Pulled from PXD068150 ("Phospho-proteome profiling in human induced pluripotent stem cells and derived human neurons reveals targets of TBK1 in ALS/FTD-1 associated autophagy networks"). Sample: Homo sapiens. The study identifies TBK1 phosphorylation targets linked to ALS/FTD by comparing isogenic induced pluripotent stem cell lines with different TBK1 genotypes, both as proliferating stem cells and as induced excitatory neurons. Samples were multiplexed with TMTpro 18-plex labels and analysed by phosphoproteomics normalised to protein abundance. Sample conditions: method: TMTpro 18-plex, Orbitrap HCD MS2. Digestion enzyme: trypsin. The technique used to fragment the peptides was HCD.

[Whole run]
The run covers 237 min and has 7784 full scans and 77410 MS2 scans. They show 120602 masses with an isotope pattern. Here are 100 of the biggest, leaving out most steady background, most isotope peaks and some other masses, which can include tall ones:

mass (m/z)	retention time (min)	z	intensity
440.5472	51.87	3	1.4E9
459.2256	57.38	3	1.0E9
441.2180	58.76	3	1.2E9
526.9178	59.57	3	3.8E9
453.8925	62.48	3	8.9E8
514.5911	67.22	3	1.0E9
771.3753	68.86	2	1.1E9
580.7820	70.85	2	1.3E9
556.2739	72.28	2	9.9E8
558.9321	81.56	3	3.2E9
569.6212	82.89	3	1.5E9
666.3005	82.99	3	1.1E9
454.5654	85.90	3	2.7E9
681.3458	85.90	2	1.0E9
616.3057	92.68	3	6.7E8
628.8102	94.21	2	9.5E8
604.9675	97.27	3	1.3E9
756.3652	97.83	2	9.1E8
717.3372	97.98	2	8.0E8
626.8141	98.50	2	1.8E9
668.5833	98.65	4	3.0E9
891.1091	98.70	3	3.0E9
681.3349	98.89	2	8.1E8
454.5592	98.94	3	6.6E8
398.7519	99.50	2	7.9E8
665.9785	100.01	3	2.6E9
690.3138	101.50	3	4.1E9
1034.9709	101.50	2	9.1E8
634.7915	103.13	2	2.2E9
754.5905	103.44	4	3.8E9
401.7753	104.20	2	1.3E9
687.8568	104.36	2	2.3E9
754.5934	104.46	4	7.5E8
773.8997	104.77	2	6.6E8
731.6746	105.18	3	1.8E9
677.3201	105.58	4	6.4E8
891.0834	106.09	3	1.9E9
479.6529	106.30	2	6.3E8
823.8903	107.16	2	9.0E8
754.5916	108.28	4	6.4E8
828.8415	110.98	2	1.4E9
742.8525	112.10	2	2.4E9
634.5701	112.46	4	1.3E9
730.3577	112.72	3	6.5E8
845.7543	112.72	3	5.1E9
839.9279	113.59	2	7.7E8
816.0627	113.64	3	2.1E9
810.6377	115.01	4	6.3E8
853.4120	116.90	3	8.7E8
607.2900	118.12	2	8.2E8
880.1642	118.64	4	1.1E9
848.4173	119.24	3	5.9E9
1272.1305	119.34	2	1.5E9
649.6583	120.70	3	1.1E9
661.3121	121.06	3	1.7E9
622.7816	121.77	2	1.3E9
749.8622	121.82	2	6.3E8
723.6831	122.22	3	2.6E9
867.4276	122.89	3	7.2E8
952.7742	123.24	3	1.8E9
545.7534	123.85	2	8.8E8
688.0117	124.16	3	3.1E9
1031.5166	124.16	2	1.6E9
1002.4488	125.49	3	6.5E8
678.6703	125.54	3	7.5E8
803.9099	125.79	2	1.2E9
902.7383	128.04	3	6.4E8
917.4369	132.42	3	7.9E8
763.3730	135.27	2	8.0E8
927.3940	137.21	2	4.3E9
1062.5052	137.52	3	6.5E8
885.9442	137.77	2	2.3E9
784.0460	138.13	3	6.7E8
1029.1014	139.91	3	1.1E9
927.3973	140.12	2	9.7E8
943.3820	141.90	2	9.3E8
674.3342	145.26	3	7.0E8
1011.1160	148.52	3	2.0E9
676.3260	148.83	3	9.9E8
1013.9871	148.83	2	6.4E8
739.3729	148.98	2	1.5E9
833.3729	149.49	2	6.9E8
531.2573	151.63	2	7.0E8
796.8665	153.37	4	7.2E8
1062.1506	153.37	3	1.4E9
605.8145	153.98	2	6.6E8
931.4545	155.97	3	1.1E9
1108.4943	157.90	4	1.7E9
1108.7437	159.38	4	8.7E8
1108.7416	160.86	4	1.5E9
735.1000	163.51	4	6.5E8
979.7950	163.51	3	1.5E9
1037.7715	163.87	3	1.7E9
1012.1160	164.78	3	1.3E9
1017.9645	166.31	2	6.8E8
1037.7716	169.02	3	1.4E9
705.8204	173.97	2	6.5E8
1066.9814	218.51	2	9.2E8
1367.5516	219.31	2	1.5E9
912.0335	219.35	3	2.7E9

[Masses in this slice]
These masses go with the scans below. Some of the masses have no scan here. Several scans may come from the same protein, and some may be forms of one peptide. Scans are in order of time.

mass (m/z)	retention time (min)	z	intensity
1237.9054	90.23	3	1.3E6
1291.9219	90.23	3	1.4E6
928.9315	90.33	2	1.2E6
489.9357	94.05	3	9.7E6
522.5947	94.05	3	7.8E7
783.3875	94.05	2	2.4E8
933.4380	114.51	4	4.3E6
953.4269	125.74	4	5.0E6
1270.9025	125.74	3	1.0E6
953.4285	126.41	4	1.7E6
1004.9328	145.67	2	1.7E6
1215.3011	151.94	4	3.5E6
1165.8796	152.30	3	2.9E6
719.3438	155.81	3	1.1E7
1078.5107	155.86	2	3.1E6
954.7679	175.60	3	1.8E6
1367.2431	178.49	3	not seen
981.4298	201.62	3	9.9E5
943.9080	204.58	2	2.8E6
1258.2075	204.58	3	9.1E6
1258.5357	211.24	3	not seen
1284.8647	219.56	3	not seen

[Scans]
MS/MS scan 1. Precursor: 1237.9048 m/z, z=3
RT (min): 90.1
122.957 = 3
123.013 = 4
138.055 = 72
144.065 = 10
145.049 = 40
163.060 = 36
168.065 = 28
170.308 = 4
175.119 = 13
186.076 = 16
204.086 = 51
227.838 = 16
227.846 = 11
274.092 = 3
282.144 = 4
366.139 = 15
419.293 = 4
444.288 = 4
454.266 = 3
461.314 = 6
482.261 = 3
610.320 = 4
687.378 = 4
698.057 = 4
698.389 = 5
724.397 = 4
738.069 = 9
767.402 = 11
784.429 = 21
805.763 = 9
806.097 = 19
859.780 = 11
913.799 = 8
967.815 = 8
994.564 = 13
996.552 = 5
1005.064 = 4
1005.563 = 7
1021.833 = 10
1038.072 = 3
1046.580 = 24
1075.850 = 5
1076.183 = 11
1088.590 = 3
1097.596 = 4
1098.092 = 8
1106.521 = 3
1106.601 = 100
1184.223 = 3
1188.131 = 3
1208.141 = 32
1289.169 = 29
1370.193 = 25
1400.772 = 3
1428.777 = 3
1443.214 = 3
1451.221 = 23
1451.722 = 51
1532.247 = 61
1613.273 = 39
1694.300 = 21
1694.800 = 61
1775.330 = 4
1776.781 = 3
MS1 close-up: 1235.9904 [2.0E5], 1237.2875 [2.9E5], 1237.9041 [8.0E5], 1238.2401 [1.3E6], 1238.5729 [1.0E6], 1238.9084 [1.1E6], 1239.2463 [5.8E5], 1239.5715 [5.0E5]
Candidates:
1) (+304.21)-RPNQSQPLPPSSLQR, glycosylated (about 1703 Da of glycan, composition uncertain) | strong
Matched peaks: [(138.055, "HexNAc fragment oxonium"), (144.065, "HexNAc fragment oxonium"), (168.065, "HexNAc-2H2O oxonium"), (175.119, "y1"), (186.076, "HexNAc-H2O oxonium"), (204.086, "HexNAc oxonium"), (282.144, "internal PPS"), (366.139, "HexHexNAc oxonium"), (461.314, "b1"), (482.261, "internal PPSSL"), (610.320, "internal PPSSLQ"), (687.378, "y6"), (738.069, "Y1+++"), (767.402, "y7-NH3"), (784.429, "y7"), (805.763, "Y2+++"), (806.097, "Y2+++ iso1"), (859.780, "Y3+++"), (913.799, "Y4+++"), (967.815, "Y5+++"), (994.564, "y9"), (1005.064, "Y0++"), (1005.563, "Y0++ iso1"), (1106.601, "Y1++"), (1208.141, "Y2++"), (1289.169, "Y3++"), (1370.193, "Y4++"), (1451.221, "Y5++"), (1451.722, "Y5++ iso1")]

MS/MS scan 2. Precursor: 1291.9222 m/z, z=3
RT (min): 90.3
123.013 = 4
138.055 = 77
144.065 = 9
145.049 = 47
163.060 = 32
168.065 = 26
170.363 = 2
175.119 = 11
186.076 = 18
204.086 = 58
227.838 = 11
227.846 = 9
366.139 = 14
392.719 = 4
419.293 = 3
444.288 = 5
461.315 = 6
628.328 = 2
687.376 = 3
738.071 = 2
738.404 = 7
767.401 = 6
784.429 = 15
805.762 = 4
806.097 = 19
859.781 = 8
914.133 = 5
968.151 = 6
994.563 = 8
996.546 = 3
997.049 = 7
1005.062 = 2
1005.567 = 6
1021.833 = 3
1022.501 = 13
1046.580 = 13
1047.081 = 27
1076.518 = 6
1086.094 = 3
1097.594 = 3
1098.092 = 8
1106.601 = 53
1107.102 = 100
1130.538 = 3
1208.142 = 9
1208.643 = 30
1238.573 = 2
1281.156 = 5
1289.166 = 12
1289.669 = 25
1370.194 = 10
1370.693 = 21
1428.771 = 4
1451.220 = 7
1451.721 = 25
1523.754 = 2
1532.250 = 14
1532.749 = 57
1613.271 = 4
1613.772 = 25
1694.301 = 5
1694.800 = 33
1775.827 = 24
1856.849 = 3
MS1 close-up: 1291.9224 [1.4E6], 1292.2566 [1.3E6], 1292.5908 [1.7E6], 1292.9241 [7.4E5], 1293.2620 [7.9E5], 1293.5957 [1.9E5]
Candidates:
1) (+304.21)-RPN(+1864.63)QSQPLPPSSLQR | strong
Matched peaks: [(138.055, "HexNAc fragment oxonium"), (144.065, "HexNAc fragment oxonium"), (168.065, "HexNAc-2H2O oxonium"), (175.119, "y1"), (186.076, "HexNAc-H2O oxonium"), (204.086, "HexNAc oxonium"), (366.139, "HexHexNAc oxonium"), (392.719, "y7++"), (461.315, "b1"), (687.376, "y6"), (738.071, "Y1+++"), (767.401, "y7-NH3"), (784.429, "y7"), (805.762, "Y2+++"), (859.781, "Y3+++"), (994.563, "y9"), (1005.062, "Y0++"), (1106.601, "Y1++"), (1107.102, "Y1++ iso1"), (1208.142, "Y2++"), (1289.166, "Y3++"), (1289.669, "Y3++ iso1"), (1370.194, "Y4++"), (1370.693, "Y4++ iso1"), (1451.220, "Y5++")]

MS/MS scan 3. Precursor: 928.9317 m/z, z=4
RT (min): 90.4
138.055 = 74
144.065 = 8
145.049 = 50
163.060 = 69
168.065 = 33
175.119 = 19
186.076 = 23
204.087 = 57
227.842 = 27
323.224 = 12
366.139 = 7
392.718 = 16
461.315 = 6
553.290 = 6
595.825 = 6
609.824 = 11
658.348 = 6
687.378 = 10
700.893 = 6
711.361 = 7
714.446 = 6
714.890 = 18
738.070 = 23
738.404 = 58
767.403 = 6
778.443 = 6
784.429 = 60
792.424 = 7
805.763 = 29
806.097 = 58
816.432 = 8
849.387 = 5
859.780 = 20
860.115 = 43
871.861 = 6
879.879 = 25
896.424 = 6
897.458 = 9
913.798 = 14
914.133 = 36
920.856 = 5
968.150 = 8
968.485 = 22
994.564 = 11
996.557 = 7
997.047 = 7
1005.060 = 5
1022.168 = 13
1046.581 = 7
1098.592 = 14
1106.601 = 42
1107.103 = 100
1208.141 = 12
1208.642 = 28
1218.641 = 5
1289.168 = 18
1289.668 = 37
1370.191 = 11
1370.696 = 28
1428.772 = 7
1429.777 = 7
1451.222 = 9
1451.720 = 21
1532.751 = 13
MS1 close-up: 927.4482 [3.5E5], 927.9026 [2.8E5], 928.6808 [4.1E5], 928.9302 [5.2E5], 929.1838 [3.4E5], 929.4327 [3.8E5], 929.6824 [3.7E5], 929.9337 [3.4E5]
Candidates:
1) (+304.21)-RPN(+1702.58)QSQPLPPSSLQR selected as M+1 | strong
Matched peaks: [(138.055, "HexNAc fragment oxonium"), (144.065, "HexNAc fragment oxonium"), (168.065, "HexNAc-2H2O oxonium"), (175.119, "y1"), (186.076, "HexNAc-H2O oxonium"), (204.087, "HexNAc oxonium"), (366.139, "HexHexNAc oxonium"), (392.718, "y7++"), (461.315, "b1"), (687.378, "y6"), (738.070, "Y1+++"), (738.404, "Y1+++ iso1"), (767.403, "y7-NH3"), (784.429, "y7"), (805.763, "Y2+++"), (806.097, "Y2+++ iso1"), (859.780, "Y3+++"), (860.115, "Y3+++ iso1"), (913.798, "Y4+++"), (914.133, "Y4+++ iso1"), (994.564, "y9"), (1005.060, "Y0++"), (1106.601, "Y1++"), (1107.103, "Y1++ iso1"), (1208.141, "Y2++"), (1208.642, "Y2++ iso1"), (1289.168, "Y3++"), (1289.668, "Y3++ iso1"), (1370.191, "Y4++"), (1370.696, "Y4++ iso1"), (1451.222, "Y5++"), (1451.720, "Y5++ iso1")]

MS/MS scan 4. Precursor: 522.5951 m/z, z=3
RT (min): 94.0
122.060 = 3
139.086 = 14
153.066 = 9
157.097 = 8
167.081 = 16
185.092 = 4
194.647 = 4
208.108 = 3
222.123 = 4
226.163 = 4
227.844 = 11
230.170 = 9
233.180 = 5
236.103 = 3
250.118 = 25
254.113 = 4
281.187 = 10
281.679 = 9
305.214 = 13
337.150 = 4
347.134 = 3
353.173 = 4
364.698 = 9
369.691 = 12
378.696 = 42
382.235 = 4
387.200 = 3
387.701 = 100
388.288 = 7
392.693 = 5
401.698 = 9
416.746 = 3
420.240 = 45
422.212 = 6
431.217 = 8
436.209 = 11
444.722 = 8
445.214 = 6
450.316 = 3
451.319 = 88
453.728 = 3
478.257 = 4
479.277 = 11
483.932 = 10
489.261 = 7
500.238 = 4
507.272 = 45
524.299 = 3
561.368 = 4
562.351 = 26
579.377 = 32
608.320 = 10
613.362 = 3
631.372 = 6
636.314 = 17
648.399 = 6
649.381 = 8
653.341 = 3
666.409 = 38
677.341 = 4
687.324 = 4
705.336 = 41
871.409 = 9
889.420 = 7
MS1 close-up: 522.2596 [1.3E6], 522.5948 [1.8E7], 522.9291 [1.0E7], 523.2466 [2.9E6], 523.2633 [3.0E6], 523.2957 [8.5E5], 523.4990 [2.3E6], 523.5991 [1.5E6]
Candidates:
1) (+304.21)-DSES(+79.97)PSQK(+304.21) | very strong
Matched peaks: [(157.097, "internal PS-CO"), (167.081, "internal PS-H2O"), (185.092, "internal PS"), (226.163, "y1++"), (281.679, "y2-NH3++"), (305.214, "whole tag"), (382.235, "y4++"), (416.746, "y5-H3PO4++"), (420.240, "b1"), (451.319, "y1"), (479.277, "a2"), (489.261, "b2-H2O"), (507.272, "b2"), (561.368, "y2-H2O"), (562.351, "y2-NH3"), (579.377, "y2"), (608.320, "a3"), (636.314, "b3"), (648.399, "y3-H2O"), (649.381, "y3-NH3"), (666.409, "y3"), (705.336, "b4-H3PO4"), (889.420, "b6-H3PO4")]

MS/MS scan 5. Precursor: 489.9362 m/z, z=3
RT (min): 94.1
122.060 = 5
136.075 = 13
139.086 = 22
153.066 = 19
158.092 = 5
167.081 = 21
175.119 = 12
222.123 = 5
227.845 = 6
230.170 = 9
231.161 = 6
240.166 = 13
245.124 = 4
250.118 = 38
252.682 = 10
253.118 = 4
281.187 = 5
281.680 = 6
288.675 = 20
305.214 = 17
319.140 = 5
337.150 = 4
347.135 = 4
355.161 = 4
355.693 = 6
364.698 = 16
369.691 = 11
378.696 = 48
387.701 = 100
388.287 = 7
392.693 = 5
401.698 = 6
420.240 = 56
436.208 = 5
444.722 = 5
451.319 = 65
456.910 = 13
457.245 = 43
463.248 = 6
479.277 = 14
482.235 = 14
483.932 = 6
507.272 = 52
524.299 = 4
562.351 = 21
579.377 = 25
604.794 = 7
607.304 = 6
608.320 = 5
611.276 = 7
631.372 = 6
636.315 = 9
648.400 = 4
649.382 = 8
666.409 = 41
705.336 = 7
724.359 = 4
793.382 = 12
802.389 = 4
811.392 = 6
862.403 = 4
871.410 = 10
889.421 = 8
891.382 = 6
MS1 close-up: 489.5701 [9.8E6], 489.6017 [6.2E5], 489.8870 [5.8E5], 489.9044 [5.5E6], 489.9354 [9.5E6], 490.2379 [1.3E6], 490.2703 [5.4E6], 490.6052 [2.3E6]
Against scan 4, the neutral mass is about 97.98 Da lighter. Shared peaks include that scan's b1, b2, b3, y1, y2 and y3.
Candidates:
1) (+304.21)-DSES(-18.01)PSQK(+304.21) | strong
Matched peaks: [(281.680, "y2-NH3++"), (305.214, "whole tag"), (420.240, "b1"), (451.319, "y1"), (479.277, "a2"), (483.932, "prec-H2O+++"), (507.272, "b2"), (562.351, "y2-NH3"), (579.377, "y2"), (608.320, "a3"), (636.315, "b3"), (648.400, "y3-H2O"), (649.382, "y3-NH3"), (666.409, "y3"), (705.336, "b4"), (802.389, "b5"), (871.410, "b6-H2O"), (889.421, "b6")]

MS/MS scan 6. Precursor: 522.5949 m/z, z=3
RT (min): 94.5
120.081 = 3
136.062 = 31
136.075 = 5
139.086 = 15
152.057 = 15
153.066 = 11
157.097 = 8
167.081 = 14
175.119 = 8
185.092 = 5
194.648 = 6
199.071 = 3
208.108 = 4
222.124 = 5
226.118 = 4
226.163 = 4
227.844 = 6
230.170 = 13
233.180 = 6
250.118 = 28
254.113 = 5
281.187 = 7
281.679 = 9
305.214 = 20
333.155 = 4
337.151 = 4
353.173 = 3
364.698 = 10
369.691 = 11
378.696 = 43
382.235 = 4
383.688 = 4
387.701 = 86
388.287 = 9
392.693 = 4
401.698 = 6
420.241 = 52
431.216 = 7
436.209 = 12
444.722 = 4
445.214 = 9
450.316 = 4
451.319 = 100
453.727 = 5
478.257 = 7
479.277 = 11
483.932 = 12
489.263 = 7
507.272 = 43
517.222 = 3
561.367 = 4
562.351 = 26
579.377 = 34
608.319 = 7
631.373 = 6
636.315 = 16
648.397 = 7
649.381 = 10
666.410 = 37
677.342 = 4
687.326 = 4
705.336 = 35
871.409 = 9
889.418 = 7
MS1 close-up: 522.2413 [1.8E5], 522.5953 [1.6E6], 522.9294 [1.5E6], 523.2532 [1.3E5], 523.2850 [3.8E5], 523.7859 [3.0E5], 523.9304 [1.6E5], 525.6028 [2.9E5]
The same precursor as scan 4. Recurring here: scan 4's b1, b2, b3, y1, y1++, y2, y3 and y4++.
Candidates:
1) (+304.21)-DSES(+79.97)PSQK(+304.21) | very strong
Matched peaks: [(157.097, "internal PS-CO"), (167.081, "internal PS-H2O"), (185.092, "internal PS"), (226.163, "y1++"), (281.679, "y2-NH3++"), (305.214, "whole tag"), (382.235, "y4++"), (420.241, "b1"), (451.319, "y1"), (479.277, "a2"), (489.263, "b2-H2O"), (507.272, "b2"), (561.367, "y2-H2O"), (562.351, "y2-NH3"), (579.377, "y2"), (608.319, "a3"), (636.315, "b3"), (648.397, "y3-H2O"), (649.381, "y3-NH3"), (666.410, "y3"), (705.336, "b4-H3PO4"), (889.418, "b6-H3PO4")]

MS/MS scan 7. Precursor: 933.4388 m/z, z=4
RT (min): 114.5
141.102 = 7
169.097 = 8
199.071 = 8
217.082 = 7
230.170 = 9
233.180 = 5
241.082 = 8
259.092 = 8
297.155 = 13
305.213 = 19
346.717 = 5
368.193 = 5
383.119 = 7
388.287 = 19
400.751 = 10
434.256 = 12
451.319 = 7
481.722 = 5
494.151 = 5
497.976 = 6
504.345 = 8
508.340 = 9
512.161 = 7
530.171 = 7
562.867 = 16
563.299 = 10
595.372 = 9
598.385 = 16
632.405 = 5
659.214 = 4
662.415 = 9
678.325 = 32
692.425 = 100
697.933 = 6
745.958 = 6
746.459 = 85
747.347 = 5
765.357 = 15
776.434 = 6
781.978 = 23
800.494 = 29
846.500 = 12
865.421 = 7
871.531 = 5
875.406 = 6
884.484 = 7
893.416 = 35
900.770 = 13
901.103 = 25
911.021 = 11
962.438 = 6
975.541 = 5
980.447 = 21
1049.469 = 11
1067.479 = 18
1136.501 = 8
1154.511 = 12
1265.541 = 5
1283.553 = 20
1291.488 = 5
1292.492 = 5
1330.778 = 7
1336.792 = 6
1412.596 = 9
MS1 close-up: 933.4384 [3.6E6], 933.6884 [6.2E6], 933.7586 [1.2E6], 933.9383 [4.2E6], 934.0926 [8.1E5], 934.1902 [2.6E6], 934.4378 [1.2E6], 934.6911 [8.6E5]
Candidates:
1) (+304.21)-EEDSQSSSEESDS(+79.97)EEEAPAQAK(+304.21)PSGK(+304.21) | weak
2) (+304.21)-EEDSQSSSEES(+79.97)DSEEEAPAQAK(+304.21)PSGK(+304.21) | weak
Too few site-determining ions to place the modification firmly.
Matched peaks (top candidate): [(141.102, "internal AP-CO"), (169.097, "internal AP"), (199.071, "internal SE-H2O"), (217.082, "internal SE"), (241.082, "internal EE-H2O"), (259.092, "internal EE"), (297.155, "internal PAQ"), (305.213, "whole tag"), (346.717, "y4++"), (368.193, "internal APAQ"), (434.256, "b1"), (451.319, "y1"), (497.976, "y9+++"), (504.345, "internal AK(+304.21)"), (508.340, "y2"), (562.867, "y5++"), (563.299, "b2"), (595.372, "y3"), (598.385, "y6++"), (632.405, "internal QAK(+304.21)"), (662.415, "y7++"), (678.325, "b3"), (692.425, "y4"), (697.933, "y8++"), (746.459, "y9++"), (747.347, "b4-H2O"), (765.357, "b4"), (781.978, "y10++"), (800.494, "internal PAQAK(+304.21)"), (846.500, "y11++"), (865.421, "a5"), (875.406, "b5-H2O"), (893.416, "b5"), (911.021, "y12++"), (962.438, "b6-H2O"), (975.541, "y13++"), (980.447, "b6"), (1049.469, "b7-H2O"), (1067.479, "b7"), (1136.501, "b8-H2O"), (1154.511, "b8"), (1265.541, "b9-H2O"), (1283.553, "b9"), (1412.596, "b10")]

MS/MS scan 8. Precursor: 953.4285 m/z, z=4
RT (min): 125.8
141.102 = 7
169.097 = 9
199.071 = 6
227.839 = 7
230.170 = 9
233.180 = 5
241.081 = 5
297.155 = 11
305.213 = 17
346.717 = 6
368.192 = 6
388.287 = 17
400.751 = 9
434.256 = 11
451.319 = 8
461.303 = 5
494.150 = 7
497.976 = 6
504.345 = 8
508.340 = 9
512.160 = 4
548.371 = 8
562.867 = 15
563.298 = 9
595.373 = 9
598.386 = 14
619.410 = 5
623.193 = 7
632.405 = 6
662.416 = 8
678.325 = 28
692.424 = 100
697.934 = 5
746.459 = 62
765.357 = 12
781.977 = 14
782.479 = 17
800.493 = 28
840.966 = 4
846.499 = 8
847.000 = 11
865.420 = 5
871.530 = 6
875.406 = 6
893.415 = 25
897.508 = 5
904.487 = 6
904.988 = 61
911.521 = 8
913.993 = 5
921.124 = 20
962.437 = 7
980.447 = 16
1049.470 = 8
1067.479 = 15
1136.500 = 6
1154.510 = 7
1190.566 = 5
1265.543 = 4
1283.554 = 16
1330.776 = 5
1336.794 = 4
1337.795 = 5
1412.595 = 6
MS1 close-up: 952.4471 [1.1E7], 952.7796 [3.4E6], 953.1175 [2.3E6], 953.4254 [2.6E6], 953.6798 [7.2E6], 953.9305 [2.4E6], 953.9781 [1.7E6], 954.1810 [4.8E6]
Candidates:
1) (+304.21)-EEDSQSSSEES(+79.97)DS(+79.97)EEEAPAQAK(+304.21)PSGK(+304.21) | very strong
Matched peaks: [(141.102, "internal AP-CO"), (169.097, "internal AP"), (297.155, "internal PAQ"), (305.213, "whole tag"), (346.717, "y4++"), (368.192, "internal APAQ"), (434.256, "b1"), (451.319, "y1"), (497.976, "y9+++"), (504.345, "internal AK(+304.21)"), (508.340, "y2"), (562.867, "y5++"), (563.298, "b2"), (595.373, "y3"), (598.386, "y6++"), (632.405, "internal QAK(+304.21)"), (662.416, "y7++"), (678.325, "b3"), (692.424, "y4"), (697.934, "y8++"), (746.459, "y9++"), (765.357, "b4"), (781.977, "y10++"), (782.479, "y10++ iso1"), (800.493, "internal PAQAK(+304.21)"), (846.499, "y11++"), (847.000, "y11++ iso1"), (865.420, "a5"), (875.406, "b5-H2O"), (893.415, "b5"), (962.437, "b6-H2O"), (980.447, "b6"), (1049.470, "b7-H2O"), (1067.479, "b7"), (1136.500, "b8-H2O"), (1154.510, "b8"), (1265.543, "b9-H2O"), (1283.554, "b9"), (1412.595, "b10")]

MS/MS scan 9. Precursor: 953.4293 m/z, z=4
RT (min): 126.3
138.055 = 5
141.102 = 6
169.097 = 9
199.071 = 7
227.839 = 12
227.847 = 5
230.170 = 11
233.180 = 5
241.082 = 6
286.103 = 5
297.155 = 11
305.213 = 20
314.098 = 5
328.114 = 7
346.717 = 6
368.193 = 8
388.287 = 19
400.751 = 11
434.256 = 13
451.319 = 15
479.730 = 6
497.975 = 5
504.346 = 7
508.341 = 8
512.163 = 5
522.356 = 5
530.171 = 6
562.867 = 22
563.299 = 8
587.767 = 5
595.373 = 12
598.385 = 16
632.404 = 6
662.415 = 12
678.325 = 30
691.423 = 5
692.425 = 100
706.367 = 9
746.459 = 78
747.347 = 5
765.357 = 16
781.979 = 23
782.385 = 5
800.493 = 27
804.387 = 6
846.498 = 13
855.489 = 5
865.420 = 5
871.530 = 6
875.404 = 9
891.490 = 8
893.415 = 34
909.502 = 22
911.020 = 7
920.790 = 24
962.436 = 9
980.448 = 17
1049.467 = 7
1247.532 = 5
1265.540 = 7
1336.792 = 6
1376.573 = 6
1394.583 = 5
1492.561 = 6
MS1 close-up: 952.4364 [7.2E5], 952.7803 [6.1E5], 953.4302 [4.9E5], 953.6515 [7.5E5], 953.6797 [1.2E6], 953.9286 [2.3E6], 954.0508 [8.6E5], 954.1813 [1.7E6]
Candidates:
1) (+304.21)-EEDSQSSS(+79.97)EESDS(+79.97)EEEAPAQAK(+304.21)PSGK(+304.21) | very weak
2) (+304.21)-EEDSQSSS(+79.97)EES(+79.97)DSEEEAPAQAK(+304.21)PSGK(+304.21) | very weak
3) (+304.21)-EEDSQSS(+79.97)SEESDS(+79.97)EEEAPAQAK(+304.21)PSGK(+304.21) | very weak
4) (+304.21)-EEDSQSS(+79.97)SEES(+79.97)DSEEEAPAQAK(+304.21)PSGK(+304.21) | very weak
Too few site-determining ions to place the modification firmly.
Matched peaks (top candidate): [(141.102, "internal AP-CO"), (169.097, "internal AP"), (297.155, "internal PAQ"), (305.213, "whole tag"), (346.717, "y4++"), (368.193, "internal APAQ"), (434.256, "b1"), (451.319, "y1"), (497.975, "y9+++"), (504.346, "internal AK(+304.21)"), (508.341, "y2"), (562.867, "y5++"), (563.299, "b2"), (595.373, "y3"), (598.385, "y6++"), (632.404, "internal QAK(+304.21)"), (662.415, "y7++"), (678.325, "b3"), (692.425, "y4"), (706.367, "y14+++"), (746.459, "y9++"), (747.347, "b4-H2O"), (765.357, "b4"), (781.979, "y10++"), (800.493, "internal PAQAK(+304.21)"), (846.498, "y11++"), (865.420, "a5"), (875.404, "b5-H2O"), (893.415, "b5"), (911.020, "y12++"), (962.436, "b6-H2O"), (980.448, "b6"), (1049.467, "b7-H2O"), (1265.540, "b9-H3PO4"), (1394.583, "b10-H3PO4"), (1492.561, "b10")]

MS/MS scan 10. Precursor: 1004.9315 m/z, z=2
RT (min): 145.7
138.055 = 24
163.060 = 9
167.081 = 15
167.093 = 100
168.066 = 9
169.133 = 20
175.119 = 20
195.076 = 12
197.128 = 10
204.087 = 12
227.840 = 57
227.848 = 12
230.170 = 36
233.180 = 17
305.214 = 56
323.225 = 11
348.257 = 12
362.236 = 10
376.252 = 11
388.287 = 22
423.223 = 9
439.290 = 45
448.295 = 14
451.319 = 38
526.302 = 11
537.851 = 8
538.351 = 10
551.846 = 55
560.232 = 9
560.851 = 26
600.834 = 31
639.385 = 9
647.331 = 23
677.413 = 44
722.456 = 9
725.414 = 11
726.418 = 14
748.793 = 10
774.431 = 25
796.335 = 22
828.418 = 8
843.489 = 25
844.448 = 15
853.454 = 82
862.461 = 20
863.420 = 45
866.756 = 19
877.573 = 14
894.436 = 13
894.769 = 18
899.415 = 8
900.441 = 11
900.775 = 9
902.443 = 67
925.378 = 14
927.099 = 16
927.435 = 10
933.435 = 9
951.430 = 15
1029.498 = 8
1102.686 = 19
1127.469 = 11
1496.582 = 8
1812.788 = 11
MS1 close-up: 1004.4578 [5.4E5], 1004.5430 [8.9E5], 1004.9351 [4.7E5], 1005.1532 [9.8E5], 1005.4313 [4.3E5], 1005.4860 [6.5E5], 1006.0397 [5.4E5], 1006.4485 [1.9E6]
Candidates: not identified

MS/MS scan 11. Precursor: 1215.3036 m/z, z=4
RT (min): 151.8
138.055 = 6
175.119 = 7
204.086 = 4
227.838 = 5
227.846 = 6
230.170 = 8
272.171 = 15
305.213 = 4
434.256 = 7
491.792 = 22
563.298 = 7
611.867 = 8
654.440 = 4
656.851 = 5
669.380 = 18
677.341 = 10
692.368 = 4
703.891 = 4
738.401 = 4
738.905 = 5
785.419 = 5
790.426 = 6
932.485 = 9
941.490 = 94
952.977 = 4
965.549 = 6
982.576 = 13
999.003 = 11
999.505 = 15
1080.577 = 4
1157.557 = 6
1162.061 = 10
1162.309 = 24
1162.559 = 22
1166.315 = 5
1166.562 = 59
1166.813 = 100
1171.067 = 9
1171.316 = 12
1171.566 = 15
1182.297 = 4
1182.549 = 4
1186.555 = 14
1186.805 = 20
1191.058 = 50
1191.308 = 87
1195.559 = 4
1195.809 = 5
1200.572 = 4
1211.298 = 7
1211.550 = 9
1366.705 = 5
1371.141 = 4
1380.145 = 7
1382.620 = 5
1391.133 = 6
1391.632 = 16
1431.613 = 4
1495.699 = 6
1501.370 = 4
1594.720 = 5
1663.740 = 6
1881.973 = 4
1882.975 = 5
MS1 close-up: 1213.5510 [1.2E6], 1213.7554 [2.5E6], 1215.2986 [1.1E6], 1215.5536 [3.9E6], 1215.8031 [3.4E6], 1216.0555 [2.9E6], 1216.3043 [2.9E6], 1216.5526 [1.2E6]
Candidates:
1) (+304.21)-EENIK(+304.21)DS(+79.97)S(+79.97)GQEDETQSSNDDPSQSVASQDAQEIIRPR | weak
2) (+304.21)-EENIK(+304.21)DS(+79.97)SGQEDET(+79.97)QSSNDDPSQSVASQDAQEIIRPR | very weak
3) (+304.21)-EENIK(+304.21)DS(+79.97)SGQEDETQS(+79.97)SNDDPSQSVASQDAQEIIRPR | very weak
4) (+304.21)-EENIK(+304.21)DS(+79.97)SGQEDETQSS(+79.97)NDDPSQSVASQDAQEIIRPR | very weak
Too few site-determining ions to place the modification firmly.
Matched peaks (top candidate): [(175.119, "y1"), (272.171, "y2"), (305.213, "whole tag"), (434.256, "b1"), (491.792, "y8++"), (563.298, "b2"), (611.867, "b5++"), (654.440, "y5"), (656.851, "y11++"), (669.380, "b6++"), (677.341, "b3"), (692.368, "y12++"), (703.891, "b7-H3PO4++"), (785.419, "y14++"), (790.426, "b4"), (932.485, "y17-H2O++"), (941.490, "y17++"), (965.549, "y8-NH3"), (982.576, "y8"), (999.003, "y18++"), (999.505, "y18++ iso1"), (1080.577, "y9-NH3"), (1200.572, "y22++"), (1366.705, "y12-NH3"), (1371.141, "y25-NH3++"), (1881.973, "y17"), (1882.975, "y17 iso1")]

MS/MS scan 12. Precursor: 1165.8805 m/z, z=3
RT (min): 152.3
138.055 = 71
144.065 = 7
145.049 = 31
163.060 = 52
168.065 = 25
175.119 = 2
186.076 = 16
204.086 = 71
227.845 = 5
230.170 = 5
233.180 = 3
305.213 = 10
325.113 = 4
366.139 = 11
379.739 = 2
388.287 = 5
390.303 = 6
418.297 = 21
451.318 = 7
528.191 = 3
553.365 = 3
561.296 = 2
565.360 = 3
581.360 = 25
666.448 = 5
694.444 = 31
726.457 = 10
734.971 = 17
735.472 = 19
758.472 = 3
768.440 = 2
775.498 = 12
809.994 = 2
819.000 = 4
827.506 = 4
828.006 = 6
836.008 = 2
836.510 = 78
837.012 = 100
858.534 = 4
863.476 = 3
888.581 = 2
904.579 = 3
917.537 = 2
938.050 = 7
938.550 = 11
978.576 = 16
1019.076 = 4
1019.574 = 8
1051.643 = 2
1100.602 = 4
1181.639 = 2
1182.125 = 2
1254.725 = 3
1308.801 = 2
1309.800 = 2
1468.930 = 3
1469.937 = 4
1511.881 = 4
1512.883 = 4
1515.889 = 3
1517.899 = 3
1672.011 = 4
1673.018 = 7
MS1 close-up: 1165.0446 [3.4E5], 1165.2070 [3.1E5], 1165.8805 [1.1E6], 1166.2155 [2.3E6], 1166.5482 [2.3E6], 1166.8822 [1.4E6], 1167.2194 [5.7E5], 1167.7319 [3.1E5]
Candidates:
1) (+304.21)-IYIPLN(+2026.69)K(+304.21) | strong
Matched peaks: [(138.055, "HexNAc fragment oxonium"), (144.065, "HexNAc fragment oxonium"), (168.065, "HexNAc-2H2O oxonium"), (186.076, "HexNAc-H2O oxonium"), (204.086, "HexNAc oxonium"), (305.213, "whole tag"), (366.139, "HexHexNAc oxonium"), (379.739, "y4-NH3++"), (390.303, "a1"), (418.297, "b1"), (451.318, "y1"), (528.191, "Hex2HexNAc oxonium"), (553.365, "a2"), (565.360, "y2"), (581.360, "b2"), (666.448, "a3"), (694.444, "b3"), (734.971, "Y0++"), (735.472, "Y0++ iso1"), (758.472, "y4-NH3"), (775.498, "y4"), (836.510, "Y1++"), (837.012, "Y1++ iso1"), (888.581, "y5"), (904.579, "b5"), (938.050, "Y2++"), (938.550, "Y2++ iso1"), (1019.076, "Y3++"), (1019.574, "Y3++ iso1"), (1051.643, "y6"), (1468.930, "Y0"), (1469.937, "Y0 iso1"), (1672.011, "Y1"), (1673.018, "Y1 iso1")]

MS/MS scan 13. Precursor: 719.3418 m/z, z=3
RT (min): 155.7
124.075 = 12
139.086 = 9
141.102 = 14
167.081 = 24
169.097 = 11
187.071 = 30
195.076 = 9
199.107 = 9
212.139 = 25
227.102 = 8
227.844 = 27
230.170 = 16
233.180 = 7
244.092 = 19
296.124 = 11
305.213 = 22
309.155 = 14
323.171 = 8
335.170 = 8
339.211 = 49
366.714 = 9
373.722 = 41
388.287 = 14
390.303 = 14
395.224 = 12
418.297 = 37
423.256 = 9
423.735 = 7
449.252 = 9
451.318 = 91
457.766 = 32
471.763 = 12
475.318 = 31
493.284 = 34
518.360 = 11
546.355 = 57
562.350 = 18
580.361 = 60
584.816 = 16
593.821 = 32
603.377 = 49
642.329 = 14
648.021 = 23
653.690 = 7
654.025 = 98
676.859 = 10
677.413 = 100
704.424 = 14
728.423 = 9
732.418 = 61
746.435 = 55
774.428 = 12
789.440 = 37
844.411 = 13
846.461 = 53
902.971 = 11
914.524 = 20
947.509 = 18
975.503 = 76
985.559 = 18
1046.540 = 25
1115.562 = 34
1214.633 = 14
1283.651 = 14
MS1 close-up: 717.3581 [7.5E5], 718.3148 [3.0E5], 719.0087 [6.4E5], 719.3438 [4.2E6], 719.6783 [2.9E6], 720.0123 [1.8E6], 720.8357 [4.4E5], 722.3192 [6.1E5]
Candidates:
1) (+304.21)-LGAGEGGEAS(+79.97)VS(+79.97)PEK(+304.21) | very strong
Matched peaks: [(187.071, "internal GE"), (199.107, "internal PE-CO"), (227.102, "internal PE"), (244.092, "internal GEG"), (305.213, "whole tag"), (339.211, "y3++"), (373.722, "y4-H3PO4++"), (390.303, "a1"), (418.297, "b1"), (423.256, "y5-H3PO4++"), (451.318, "y1"), (475.318, "b2"), (518.360, "a3"), (546.355, "b3"), (562.350, "y2-H2O"), (580.361, "y2"), (603.377, "b4"), (677.413, "y3"), (704.424, "a5"), (732.418, "b5"), (746.435, "y4-H3PO4"), (789.440, "b6"), (844.411, "y4"), (846.461, "b7"), (947.509, "a8"), (975.503, "b8"), (1046.540, "b9"), (1115.562, "b10-H3PO4"), (1214.633, "b11-H3PO4")]

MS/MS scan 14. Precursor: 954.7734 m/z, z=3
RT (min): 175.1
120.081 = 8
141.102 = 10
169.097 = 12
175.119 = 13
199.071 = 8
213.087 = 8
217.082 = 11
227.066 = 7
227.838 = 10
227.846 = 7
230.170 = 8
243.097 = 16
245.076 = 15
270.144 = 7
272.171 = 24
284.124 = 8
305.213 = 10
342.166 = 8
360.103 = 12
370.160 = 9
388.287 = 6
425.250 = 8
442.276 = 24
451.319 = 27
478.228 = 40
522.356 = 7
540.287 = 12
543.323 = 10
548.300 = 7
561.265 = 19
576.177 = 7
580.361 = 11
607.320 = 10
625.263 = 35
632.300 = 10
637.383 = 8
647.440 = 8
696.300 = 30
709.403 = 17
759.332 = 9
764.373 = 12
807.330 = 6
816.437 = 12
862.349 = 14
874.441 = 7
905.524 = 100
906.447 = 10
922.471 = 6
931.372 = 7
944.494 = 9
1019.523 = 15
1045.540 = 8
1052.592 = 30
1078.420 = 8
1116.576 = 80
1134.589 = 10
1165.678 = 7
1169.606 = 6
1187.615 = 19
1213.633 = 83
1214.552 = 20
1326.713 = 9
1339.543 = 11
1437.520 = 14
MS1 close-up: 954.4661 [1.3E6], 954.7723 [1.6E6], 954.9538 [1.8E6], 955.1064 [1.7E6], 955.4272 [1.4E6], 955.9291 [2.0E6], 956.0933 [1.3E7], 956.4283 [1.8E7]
Candidates:
1) (+304.21)-SS(+79.97)SSESEDEDVIPATQC(+57.02)LTPGIR | very weak
2) (+304.21)-SSS(+79.97)SESEDEDVIPATQC(+57.02)LTPGIR | very weak
3) (+304.21)-S(+79.97)SSSESEDEDVIPATQC(+57.02)LTPGIR | very weak
4) (+304.21)-SSSS(+79.97)ESEDEDVIPATQC(+57.02)LTPGIR | very weak
Too few site-determining ions to place the modification firmly.
Matched peaks (top candidate): [(175.119, "y1"), (270.144, "internal PAT"), (305.213, "whole tag"), (360.103, "internal DED"), (425.250, "y4-NH3"), (442.276, "y4"), (543.323, "y5"), (548.300, "b3-H3PO4"), (607.320, "y11++"), (764.373, "b5-H3PO4"), (816.437, "y7"), (862.349, "b5"), (931.372, "b6-H2O"), (944.494, "y8"), (1045.540, "y9"), (1078.420, "b7"), (1116.576, "y10"), (1213.633, "y11"), (1326.713, "y12"), (1339.543, "b10-H3PO4"), (1437.520, "b10")]

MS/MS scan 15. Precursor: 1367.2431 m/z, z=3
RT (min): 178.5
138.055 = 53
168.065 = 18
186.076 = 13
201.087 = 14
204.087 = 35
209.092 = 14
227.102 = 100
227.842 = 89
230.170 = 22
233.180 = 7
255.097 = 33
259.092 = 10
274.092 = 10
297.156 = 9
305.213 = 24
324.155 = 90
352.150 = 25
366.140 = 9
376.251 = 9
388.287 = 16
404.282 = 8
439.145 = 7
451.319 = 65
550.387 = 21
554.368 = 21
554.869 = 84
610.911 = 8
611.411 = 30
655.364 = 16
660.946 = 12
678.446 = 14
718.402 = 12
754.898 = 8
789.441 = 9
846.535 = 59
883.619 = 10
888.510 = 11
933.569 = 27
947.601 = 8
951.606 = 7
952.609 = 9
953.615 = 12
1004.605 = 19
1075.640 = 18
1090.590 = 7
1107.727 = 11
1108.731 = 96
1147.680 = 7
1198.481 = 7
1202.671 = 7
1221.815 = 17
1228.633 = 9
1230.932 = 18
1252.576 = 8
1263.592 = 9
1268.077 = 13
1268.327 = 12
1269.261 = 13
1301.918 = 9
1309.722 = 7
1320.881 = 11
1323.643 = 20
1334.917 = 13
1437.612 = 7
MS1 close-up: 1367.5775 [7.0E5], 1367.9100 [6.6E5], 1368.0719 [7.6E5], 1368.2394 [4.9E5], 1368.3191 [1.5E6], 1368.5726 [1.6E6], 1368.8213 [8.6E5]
Candidates:
1) (+304.21)-AEK(+304.21)QEDS(+79.97)ES(+79.97)S(+79.97)EEESDS(+79.97)EEAAASPAQVK(+304.21) | very weak
2) (+304.21)-AEK(+304.21)QEDS(+79.97)ES(+79.97)SEEES(+79.97)DS(+79.97)EEAAASPAQVK(+304.21) | very weak
3) (+304.21)-AEK(+304.21)QEDS(+79.97)ESS(+79.97)EEES(+79.97)DS(+79.97)EEAAASPAQVK(+304.21) | very weak
4) (+304.21)-AEK(+304.21)QEDS(+79.97)ES(+79.97)S(+79.97)EEES(+79.97)DSEEAAASPAQVK(+304.21) | very weak
Too few site-determining ions to place the modification firmly.
Matched peaks (top candidate): [(305.213, "whole tag"), (376.251, "b1"), (451.319, "y1"), (550.387, "y2"), (655.364, "b6++"), (678.446, "y3"), (846.535, "y5"), (933.569, "y6"), (1004.605, "y7"), (1075.640, "y8"), (1309.722, "b6")]

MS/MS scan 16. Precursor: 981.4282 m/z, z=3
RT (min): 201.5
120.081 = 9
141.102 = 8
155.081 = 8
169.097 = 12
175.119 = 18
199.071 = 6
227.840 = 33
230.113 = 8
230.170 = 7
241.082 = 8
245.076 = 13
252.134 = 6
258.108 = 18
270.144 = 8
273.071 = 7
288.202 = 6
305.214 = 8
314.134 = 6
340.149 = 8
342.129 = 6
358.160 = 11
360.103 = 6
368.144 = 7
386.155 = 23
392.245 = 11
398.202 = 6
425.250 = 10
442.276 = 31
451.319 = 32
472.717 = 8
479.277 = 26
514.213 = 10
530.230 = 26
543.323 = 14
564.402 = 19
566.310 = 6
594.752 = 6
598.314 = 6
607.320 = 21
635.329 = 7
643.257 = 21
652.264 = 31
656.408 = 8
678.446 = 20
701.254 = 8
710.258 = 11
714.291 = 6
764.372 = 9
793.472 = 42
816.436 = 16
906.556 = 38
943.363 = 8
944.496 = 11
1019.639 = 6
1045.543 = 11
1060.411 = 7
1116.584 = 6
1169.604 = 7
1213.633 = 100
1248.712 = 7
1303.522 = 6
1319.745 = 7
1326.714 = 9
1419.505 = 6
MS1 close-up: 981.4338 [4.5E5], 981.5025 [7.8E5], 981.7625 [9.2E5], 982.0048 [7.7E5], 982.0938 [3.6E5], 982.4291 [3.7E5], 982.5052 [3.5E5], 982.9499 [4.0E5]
Candidates:
1) (+304.21)-SSSS(+79.97)ES(+79.97)EDEDVIPATQC(+57.02)LTPGIR | strong
2) (+304.21)-SSS(+79.97)SES(+79.97)EDEDVIPATQC(+57.02)LTPGIR | very weak
Too few site-determining ions to place the modification firmly.
Matched peaks (top candidate): [(175.119, "y1"), (252.134, "internal PAT-H2O"), (270.144, "internal PAT"), (288.202, "y2"), (305.214, "whole tag"), (360.103, "internal DED"), (392.245, "b1"), (398.202, "internal PATQ"), (425.250, "y4-NH3"), (442.276, "y4"), (479.277, "b2"), (543.323, "y5"), (566.310, "b3"), (598.314, "y11-H2O++"), (607.320, "y11++"), (635.329, "b4-H3PO4"), (656.408, "y6"), (764.372, "b5-H3PO4"), (816.436, "y7"), (944.496, "y8"), (1045.543, "y9"), (1060.411, "b7-H3PO4"), (1116.584, "y10"), (1213.633, "y11"), (1326.714, "y12"), (1419.505, "b10-H3PO4")]

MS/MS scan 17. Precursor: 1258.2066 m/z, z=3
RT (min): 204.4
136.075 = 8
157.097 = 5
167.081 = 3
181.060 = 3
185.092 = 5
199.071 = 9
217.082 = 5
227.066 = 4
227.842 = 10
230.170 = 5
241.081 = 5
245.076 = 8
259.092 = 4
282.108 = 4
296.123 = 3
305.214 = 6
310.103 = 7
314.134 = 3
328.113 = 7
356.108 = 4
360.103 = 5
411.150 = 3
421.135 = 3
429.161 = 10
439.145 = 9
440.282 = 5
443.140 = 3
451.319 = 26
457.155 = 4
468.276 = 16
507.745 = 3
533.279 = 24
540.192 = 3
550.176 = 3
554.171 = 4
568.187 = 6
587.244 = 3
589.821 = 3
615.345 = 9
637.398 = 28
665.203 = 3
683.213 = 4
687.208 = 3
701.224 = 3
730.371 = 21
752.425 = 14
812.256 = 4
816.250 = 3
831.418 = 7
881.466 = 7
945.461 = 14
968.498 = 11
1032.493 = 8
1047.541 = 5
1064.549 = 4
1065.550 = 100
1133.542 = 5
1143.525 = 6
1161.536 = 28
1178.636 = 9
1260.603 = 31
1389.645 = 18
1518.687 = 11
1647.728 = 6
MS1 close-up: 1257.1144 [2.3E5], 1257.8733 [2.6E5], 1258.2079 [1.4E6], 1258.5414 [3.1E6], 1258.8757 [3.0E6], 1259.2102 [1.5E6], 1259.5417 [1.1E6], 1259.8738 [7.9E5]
Candidates:
1) (+304.21)-YFDTNSEVEEES(+79.97)EEDEDYIPSEDWK(+304.21) | moderate
2) (+304.21)-YFDTNSEVEEESEEDEDY(+79.97)IPSEDWK(+304.21) | very weak
Too few site-determining ions to place the modification firmly.
Matched peaks (top candidate): [(136.075, "Y immonium"), (157.097, "internal PS-CO"), (167.081, "internal PS-H2O"), (185.092, "internal PS"), (199.071, "internal DT-H2O"), (217.082, "internal DT"), (227.066, "internal ED-H2O"), (241.081, "internal EE-H2O"), (245.076, "internal ED"), (259.092, "internal EE"), (296.123, "internal PSE-H2O"), (305.214, "whole tag"), (314.134, "internal PSE"), (360.103, "internal DED"), (429.161, "internal PSED"), (440.282, "a1"), (451.319, "y1"), (468.276, "b1"), (533.279, "y6++"), (589.821, "y7++"), (615.345, "b2"), (637.398, "y2"), (730.371, "b3"), (752.425, "y3"), (831.418, "b4"), (881.466, "y4"), (945.461, "b5"), (968.498, "y5"), (1032.493, "b6"), (1047.541, "y6-H2O"), (1065.550, "y6"), (1133.542, "a7"), (1143.525, "b7-H2O"), (1161.536, "b7"), (1178.636, "y7"), (1260.603, "b8"), (1389.645, "b9"), (1518.687, "b10"), (1647.728, "b11")]

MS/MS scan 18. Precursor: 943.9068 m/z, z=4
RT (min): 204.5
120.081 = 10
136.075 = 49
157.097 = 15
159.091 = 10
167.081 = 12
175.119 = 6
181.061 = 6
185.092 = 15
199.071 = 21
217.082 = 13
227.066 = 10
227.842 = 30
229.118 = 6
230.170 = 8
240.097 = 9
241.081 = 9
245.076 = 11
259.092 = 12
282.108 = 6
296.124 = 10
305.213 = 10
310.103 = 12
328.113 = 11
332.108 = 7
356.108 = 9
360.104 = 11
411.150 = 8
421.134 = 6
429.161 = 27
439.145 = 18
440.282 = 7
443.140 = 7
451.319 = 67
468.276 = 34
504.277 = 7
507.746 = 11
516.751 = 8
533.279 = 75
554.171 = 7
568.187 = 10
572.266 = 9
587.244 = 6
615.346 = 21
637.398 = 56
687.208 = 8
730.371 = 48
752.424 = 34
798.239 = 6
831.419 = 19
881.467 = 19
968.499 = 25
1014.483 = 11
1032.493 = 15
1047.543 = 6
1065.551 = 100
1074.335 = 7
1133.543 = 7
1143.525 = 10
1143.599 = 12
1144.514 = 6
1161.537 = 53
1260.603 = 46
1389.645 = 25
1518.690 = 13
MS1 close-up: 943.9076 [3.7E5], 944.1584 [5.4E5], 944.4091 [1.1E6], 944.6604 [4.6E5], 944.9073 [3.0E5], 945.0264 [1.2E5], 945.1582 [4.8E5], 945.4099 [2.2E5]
Candidates:
1) (+304.21)-YFDTNSEVEEES(+79.97)EEDEDYIPSEDWK(+304.21) | strong
2) (+304.21)-YFDTNSEVEEESEEDEDY(+79.97)IPSEDWK(+304.21) | very weak
Too few site-determining ions to place the modification firmly.
Matched peaks (top candidate): [(120.081, "F immonium"), (136.075, "Y immonium"), (157.097, "internal PS-CO"), (159.091, "W immonium"), (167.081, "internal PS-H2O"), (185.092, "internal PS"), (199.071, "internal DT-H2O"), (217.082, "internal DT"), (227.066, "internal ED-H2O"), (229.118, "internal EV"), (241.081, "internal EE-H2O"), (245.076, "internal ED"), (259.092, "internal EE"), (305.213, "whole tag"), (332.108, "internal SED"), (360.104, "internal DED"), (429.161, "internal PSED"), (440.282, "a1"), (451.319, "y1"), (468.276, "b1"), (533.279, "y6++"), (615.346, "b2"), (637.398, "y2"), (730.371, "b3"), (752.424, "y3"), (831.419, "b4"), (881.467, "y4"), (968.499, "y5"), (1014.483, "b6-H2O"), (1032.493, "b6"), (1047.543, "y6-H2O"), (1065.551, "y6"), (1133.543, "a7"), (1143.525, "b7-H2O"), (1144.514, "b7-NH3"), (1161.537, "b7"), (1260.603, "b8"), (1389.645, "b9"), (1518.690, "b10")]

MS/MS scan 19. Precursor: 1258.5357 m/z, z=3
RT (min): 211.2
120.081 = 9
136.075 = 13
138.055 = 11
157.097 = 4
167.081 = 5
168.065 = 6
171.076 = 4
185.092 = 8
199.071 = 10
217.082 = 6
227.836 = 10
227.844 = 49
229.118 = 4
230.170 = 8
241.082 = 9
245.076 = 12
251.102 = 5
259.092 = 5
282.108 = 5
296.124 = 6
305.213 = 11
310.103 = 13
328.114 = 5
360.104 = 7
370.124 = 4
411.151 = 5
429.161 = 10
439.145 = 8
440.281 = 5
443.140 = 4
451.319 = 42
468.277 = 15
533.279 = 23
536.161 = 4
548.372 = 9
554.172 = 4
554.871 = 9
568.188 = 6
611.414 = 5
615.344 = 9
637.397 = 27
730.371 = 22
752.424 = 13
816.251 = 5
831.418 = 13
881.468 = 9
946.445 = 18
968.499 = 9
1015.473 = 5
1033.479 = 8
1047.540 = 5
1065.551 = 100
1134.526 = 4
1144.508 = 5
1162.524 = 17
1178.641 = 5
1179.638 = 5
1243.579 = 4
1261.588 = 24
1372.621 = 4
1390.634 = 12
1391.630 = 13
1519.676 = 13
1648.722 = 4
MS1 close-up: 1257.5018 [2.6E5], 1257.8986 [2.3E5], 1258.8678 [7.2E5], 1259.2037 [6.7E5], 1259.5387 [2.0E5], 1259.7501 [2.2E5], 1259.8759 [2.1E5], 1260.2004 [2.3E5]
Against scan 18, the neutral mass is about 0.99 Da heavier. Recurring here: that scan's b4, y1, y2, y3, y4, y5, y6 and y6++.
Candidates:
1) (+304.21)-YFDTN(+0.98)S(+79.97)EVEEESEEDEDYIPSEDWK(+304.21) | strong
Matched peaks: [(120.081, "F immonium"), (136.075, "Y immonium"), (157.097, "internal PS-CO"), (167.081, "internal PS-H2O"), (185.092, "internal PS"), (199.071, "internal DT-H2O"), (217.082, "internal DT"), (229.118, "internal EV"), (241.082, "internal EE-H2O"), (245.076, "internal ED"), (259.092, "internal EE"), (305.213, "whole tag"), (360.104, "internal DED"), (429.161, "internal PSED"), (440.281, "a1"), (451.319, "y1"), (468.277, "b1"), (533.279, "y6++"), (615.344, "b2"), (637.397, "y2"), (730.371, "b3"), (752.424, "y3"), (831.418, "b4"), (881.468, "y4"), (946.445, "b5"), (968.499, "y5"), (1015.473, "b6-H3PO4"), (1047.540, "y6-H2O"), (1065.551, "y6"), (1144.508, "b7-H3PO4"), (1178.641, "y7"), (1179.638, "y7 iso1"), (1243.579, "b8-H3PO4"), (1372.621, "b9-H3PO4")]

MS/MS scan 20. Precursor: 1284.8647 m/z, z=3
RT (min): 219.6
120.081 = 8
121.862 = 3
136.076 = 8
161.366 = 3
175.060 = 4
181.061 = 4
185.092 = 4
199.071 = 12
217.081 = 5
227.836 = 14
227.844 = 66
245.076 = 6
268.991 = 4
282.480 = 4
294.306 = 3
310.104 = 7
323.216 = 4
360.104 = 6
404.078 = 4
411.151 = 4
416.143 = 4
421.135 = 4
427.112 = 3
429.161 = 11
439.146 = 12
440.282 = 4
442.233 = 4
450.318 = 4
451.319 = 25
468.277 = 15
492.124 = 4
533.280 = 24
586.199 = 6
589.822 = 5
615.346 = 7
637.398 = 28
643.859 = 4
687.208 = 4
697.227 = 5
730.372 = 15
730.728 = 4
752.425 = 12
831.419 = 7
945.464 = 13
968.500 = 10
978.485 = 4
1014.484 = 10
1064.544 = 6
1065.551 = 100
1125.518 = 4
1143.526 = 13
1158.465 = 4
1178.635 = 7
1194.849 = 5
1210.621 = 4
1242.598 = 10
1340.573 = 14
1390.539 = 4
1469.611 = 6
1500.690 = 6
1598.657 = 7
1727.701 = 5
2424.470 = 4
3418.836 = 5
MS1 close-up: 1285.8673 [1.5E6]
Against scan 18, this peptide measures about 79.97 Da heavier. Shared peaks include that scan's b3, b4, y1, y2, y3, y5, y6 and y6++. Shifted by that mass: scan 18's b8 to 1340.573, b9 to 1469.611, b10 to 1598.657.
Candidates:
1) (+304.21)-YFDTNS(+79.97)EVEEES(+79.97)EEDEDYIPSEDWK(+304.21) | weak
2) (+304.21)-YFDTNS(+79.97)EVEEESEEDEDY(+79.97)IPSEDWK(+304.21) | weak
Too few site-determining ions to place the modification firmly.
Matched peaks (top candidate): [(120.081, "F immonium"), (136.076, "Y immonium"), (185.092, "internal PS"), (199.071, "internal DT-H2O"), (217.081, "internal DT"), (245.076, "internal ED"), (360.104, "internal DED"), (429.161, "internal PSED"), (440.282, "a1"), (451.319, "y1"), (468.277, "b1"), (533.280, "y6++"), (589.822, "y7++"), (615.346, "b2"), (637.398, "y2"), (730.372, "b3"), (752.425, "y3"), (831.419, "b4"), (945.464, "b5"), (968.500, "y5"), (1014.484, "b6-H3PO4"), (1065.551, "y6"), (1143.526, "b7-H3PO4"), (1178.635, "y7"), (1242.598, "b8-H3PO4"), (1340.573, "b8"), (1469.611, "b9"), (1500.690, "b10-H3PO4"), (1598.657, "b10"), (1727.701, "b11")]

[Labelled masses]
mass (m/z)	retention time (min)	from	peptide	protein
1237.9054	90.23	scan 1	(+304.21)-RPNQSQPLPPSSLQR plus an N-glycan near 1703 Da; its composition is open	NCSTN
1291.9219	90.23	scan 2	(+304.21)-RPN(+1864.63)QSQPLPPSSLQR	NCSTN
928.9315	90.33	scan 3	(+304.21)-RPN(+1702.58)QSQPLPPSSLQR selected as M+1	NCSTN
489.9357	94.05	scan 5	(+304.21)-DSES(-18.01)PSQK(+304.21)	TCOF1
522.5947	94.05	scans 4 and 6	(+304.21)-DSES(+79.97)PSQK(+304.21)	TCOF1
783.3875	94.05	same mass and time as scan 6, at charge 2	(+304.21)-DSES(+79.97)PSQK(+304.21)	TCOF1
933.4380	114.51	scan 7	(+304.21)-EEDSQSSSEESDS(+79.97)EEEAPAQAK(+304.21)PSGK(+304.21) (site uncertain)	TCOF1
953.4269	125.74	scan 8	(+304.21)-EEDSQSSSEES(+79.97)DS(+79.97)EEEAPAQAK(+304.21)PSGK(+304.21)	TCOF1
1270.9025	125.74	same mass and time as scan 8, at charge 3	(+304.21)-EEDSQSSSEES(+79.97)DS(+79.97)EEEAPAQAK(+304.21)PSGK(+304.21)	TCOF1
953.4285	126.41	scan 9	(+304.21)-EEDSQSSS(+79.97)EESDS(+79.97)EEEAPAQAK(+304.21)PSGK(+304.21) (site uncertain)	TCOF1
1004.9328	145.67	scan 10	unassigned	-
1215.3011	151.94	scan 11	(+304.21)-EENIK(+304.21)DS(+79.97)S(+79.97)GQEDETQSSNDDPSQSVASQDAQEIIRPR (site uncertain)	MIER1
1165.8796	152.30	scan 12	(+304.21)-IYIPLN(+2026.69)K(+304.21)	NCSTN
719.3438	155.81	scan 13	(+304.21)-LGAGEGGEAS(+79.97)VS(+79.97)PEK(+304.21)	TCOF1
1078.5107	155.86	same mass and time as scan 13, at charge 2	(+304.21)-LGAGEGGEAS(+79.97)VS(+79.97)PEK(+304.21)	TCOF1
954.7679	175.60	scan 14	(+304.21)-SS(+79.97)SSESEDEDVIPATQC(+57.02)LTPGIR (site uncertain)	TCOF1
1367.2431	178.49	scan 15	(+304.21)-AEK(+304.21)QEDS(+79.97)ES(+79.97)S(+79.97)EEESDS(+79.97)EEAAASPAQVK(+304.21) (only a guess)	TCOF1, if the peptide is right
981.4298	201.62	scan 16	(+304.21)-SSSS(+79.97)ES(+79.97)EDEDVIPATQC(+57.02)LTPGIR (site uncertain)	TCOF1
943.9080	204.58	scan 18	(+304.21)-YFDTNSEVEEES(+79.97)EEDEDYIPSEDWK(+304.21) (site uncertain)	MIER1
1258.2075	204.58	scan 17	(+304.21)-YFDTNSEVEEES(+79.97)EEDEDYIPSEDWK(+304.21) (site uncertain)	MIER1
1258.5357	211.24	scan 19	(+304.21)-YFDTN(+0.98)S(+79.97)EVEEESEEDEDYIPSEDWK(+304.21)	MIER1
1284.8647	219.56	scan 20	(+304.21)-YFDTNS(+79.97)EVEEES(+79.97)EEDEDYIPSEDWK(+304.21) (site uncertain)	MIER1

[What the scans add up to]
- Scans 1, 2, 3 and 12: 2 peptides of Nicastrin (NCSTN, Q92542). These scans cover residues 40-46 and 415-429 of its 709 residues.
- Scans 4, 5, 6, 7, 8, 9, 13, 14 and 16: 4 peptides of Treacle protein (TCOF1, Q13428). These scans cover residues 407-432, 996-1018, 1367-1381 and 1468-1475 of its 1488 residues. Scan 15 may belong here too.
- Scans 11, 17, 18, 19 and 20: 2 peptides of Mesoderm induction early response protein 1 (MIER1, Q8N108). These scans cover residues 115-151 and 155-179 of its 512 residues.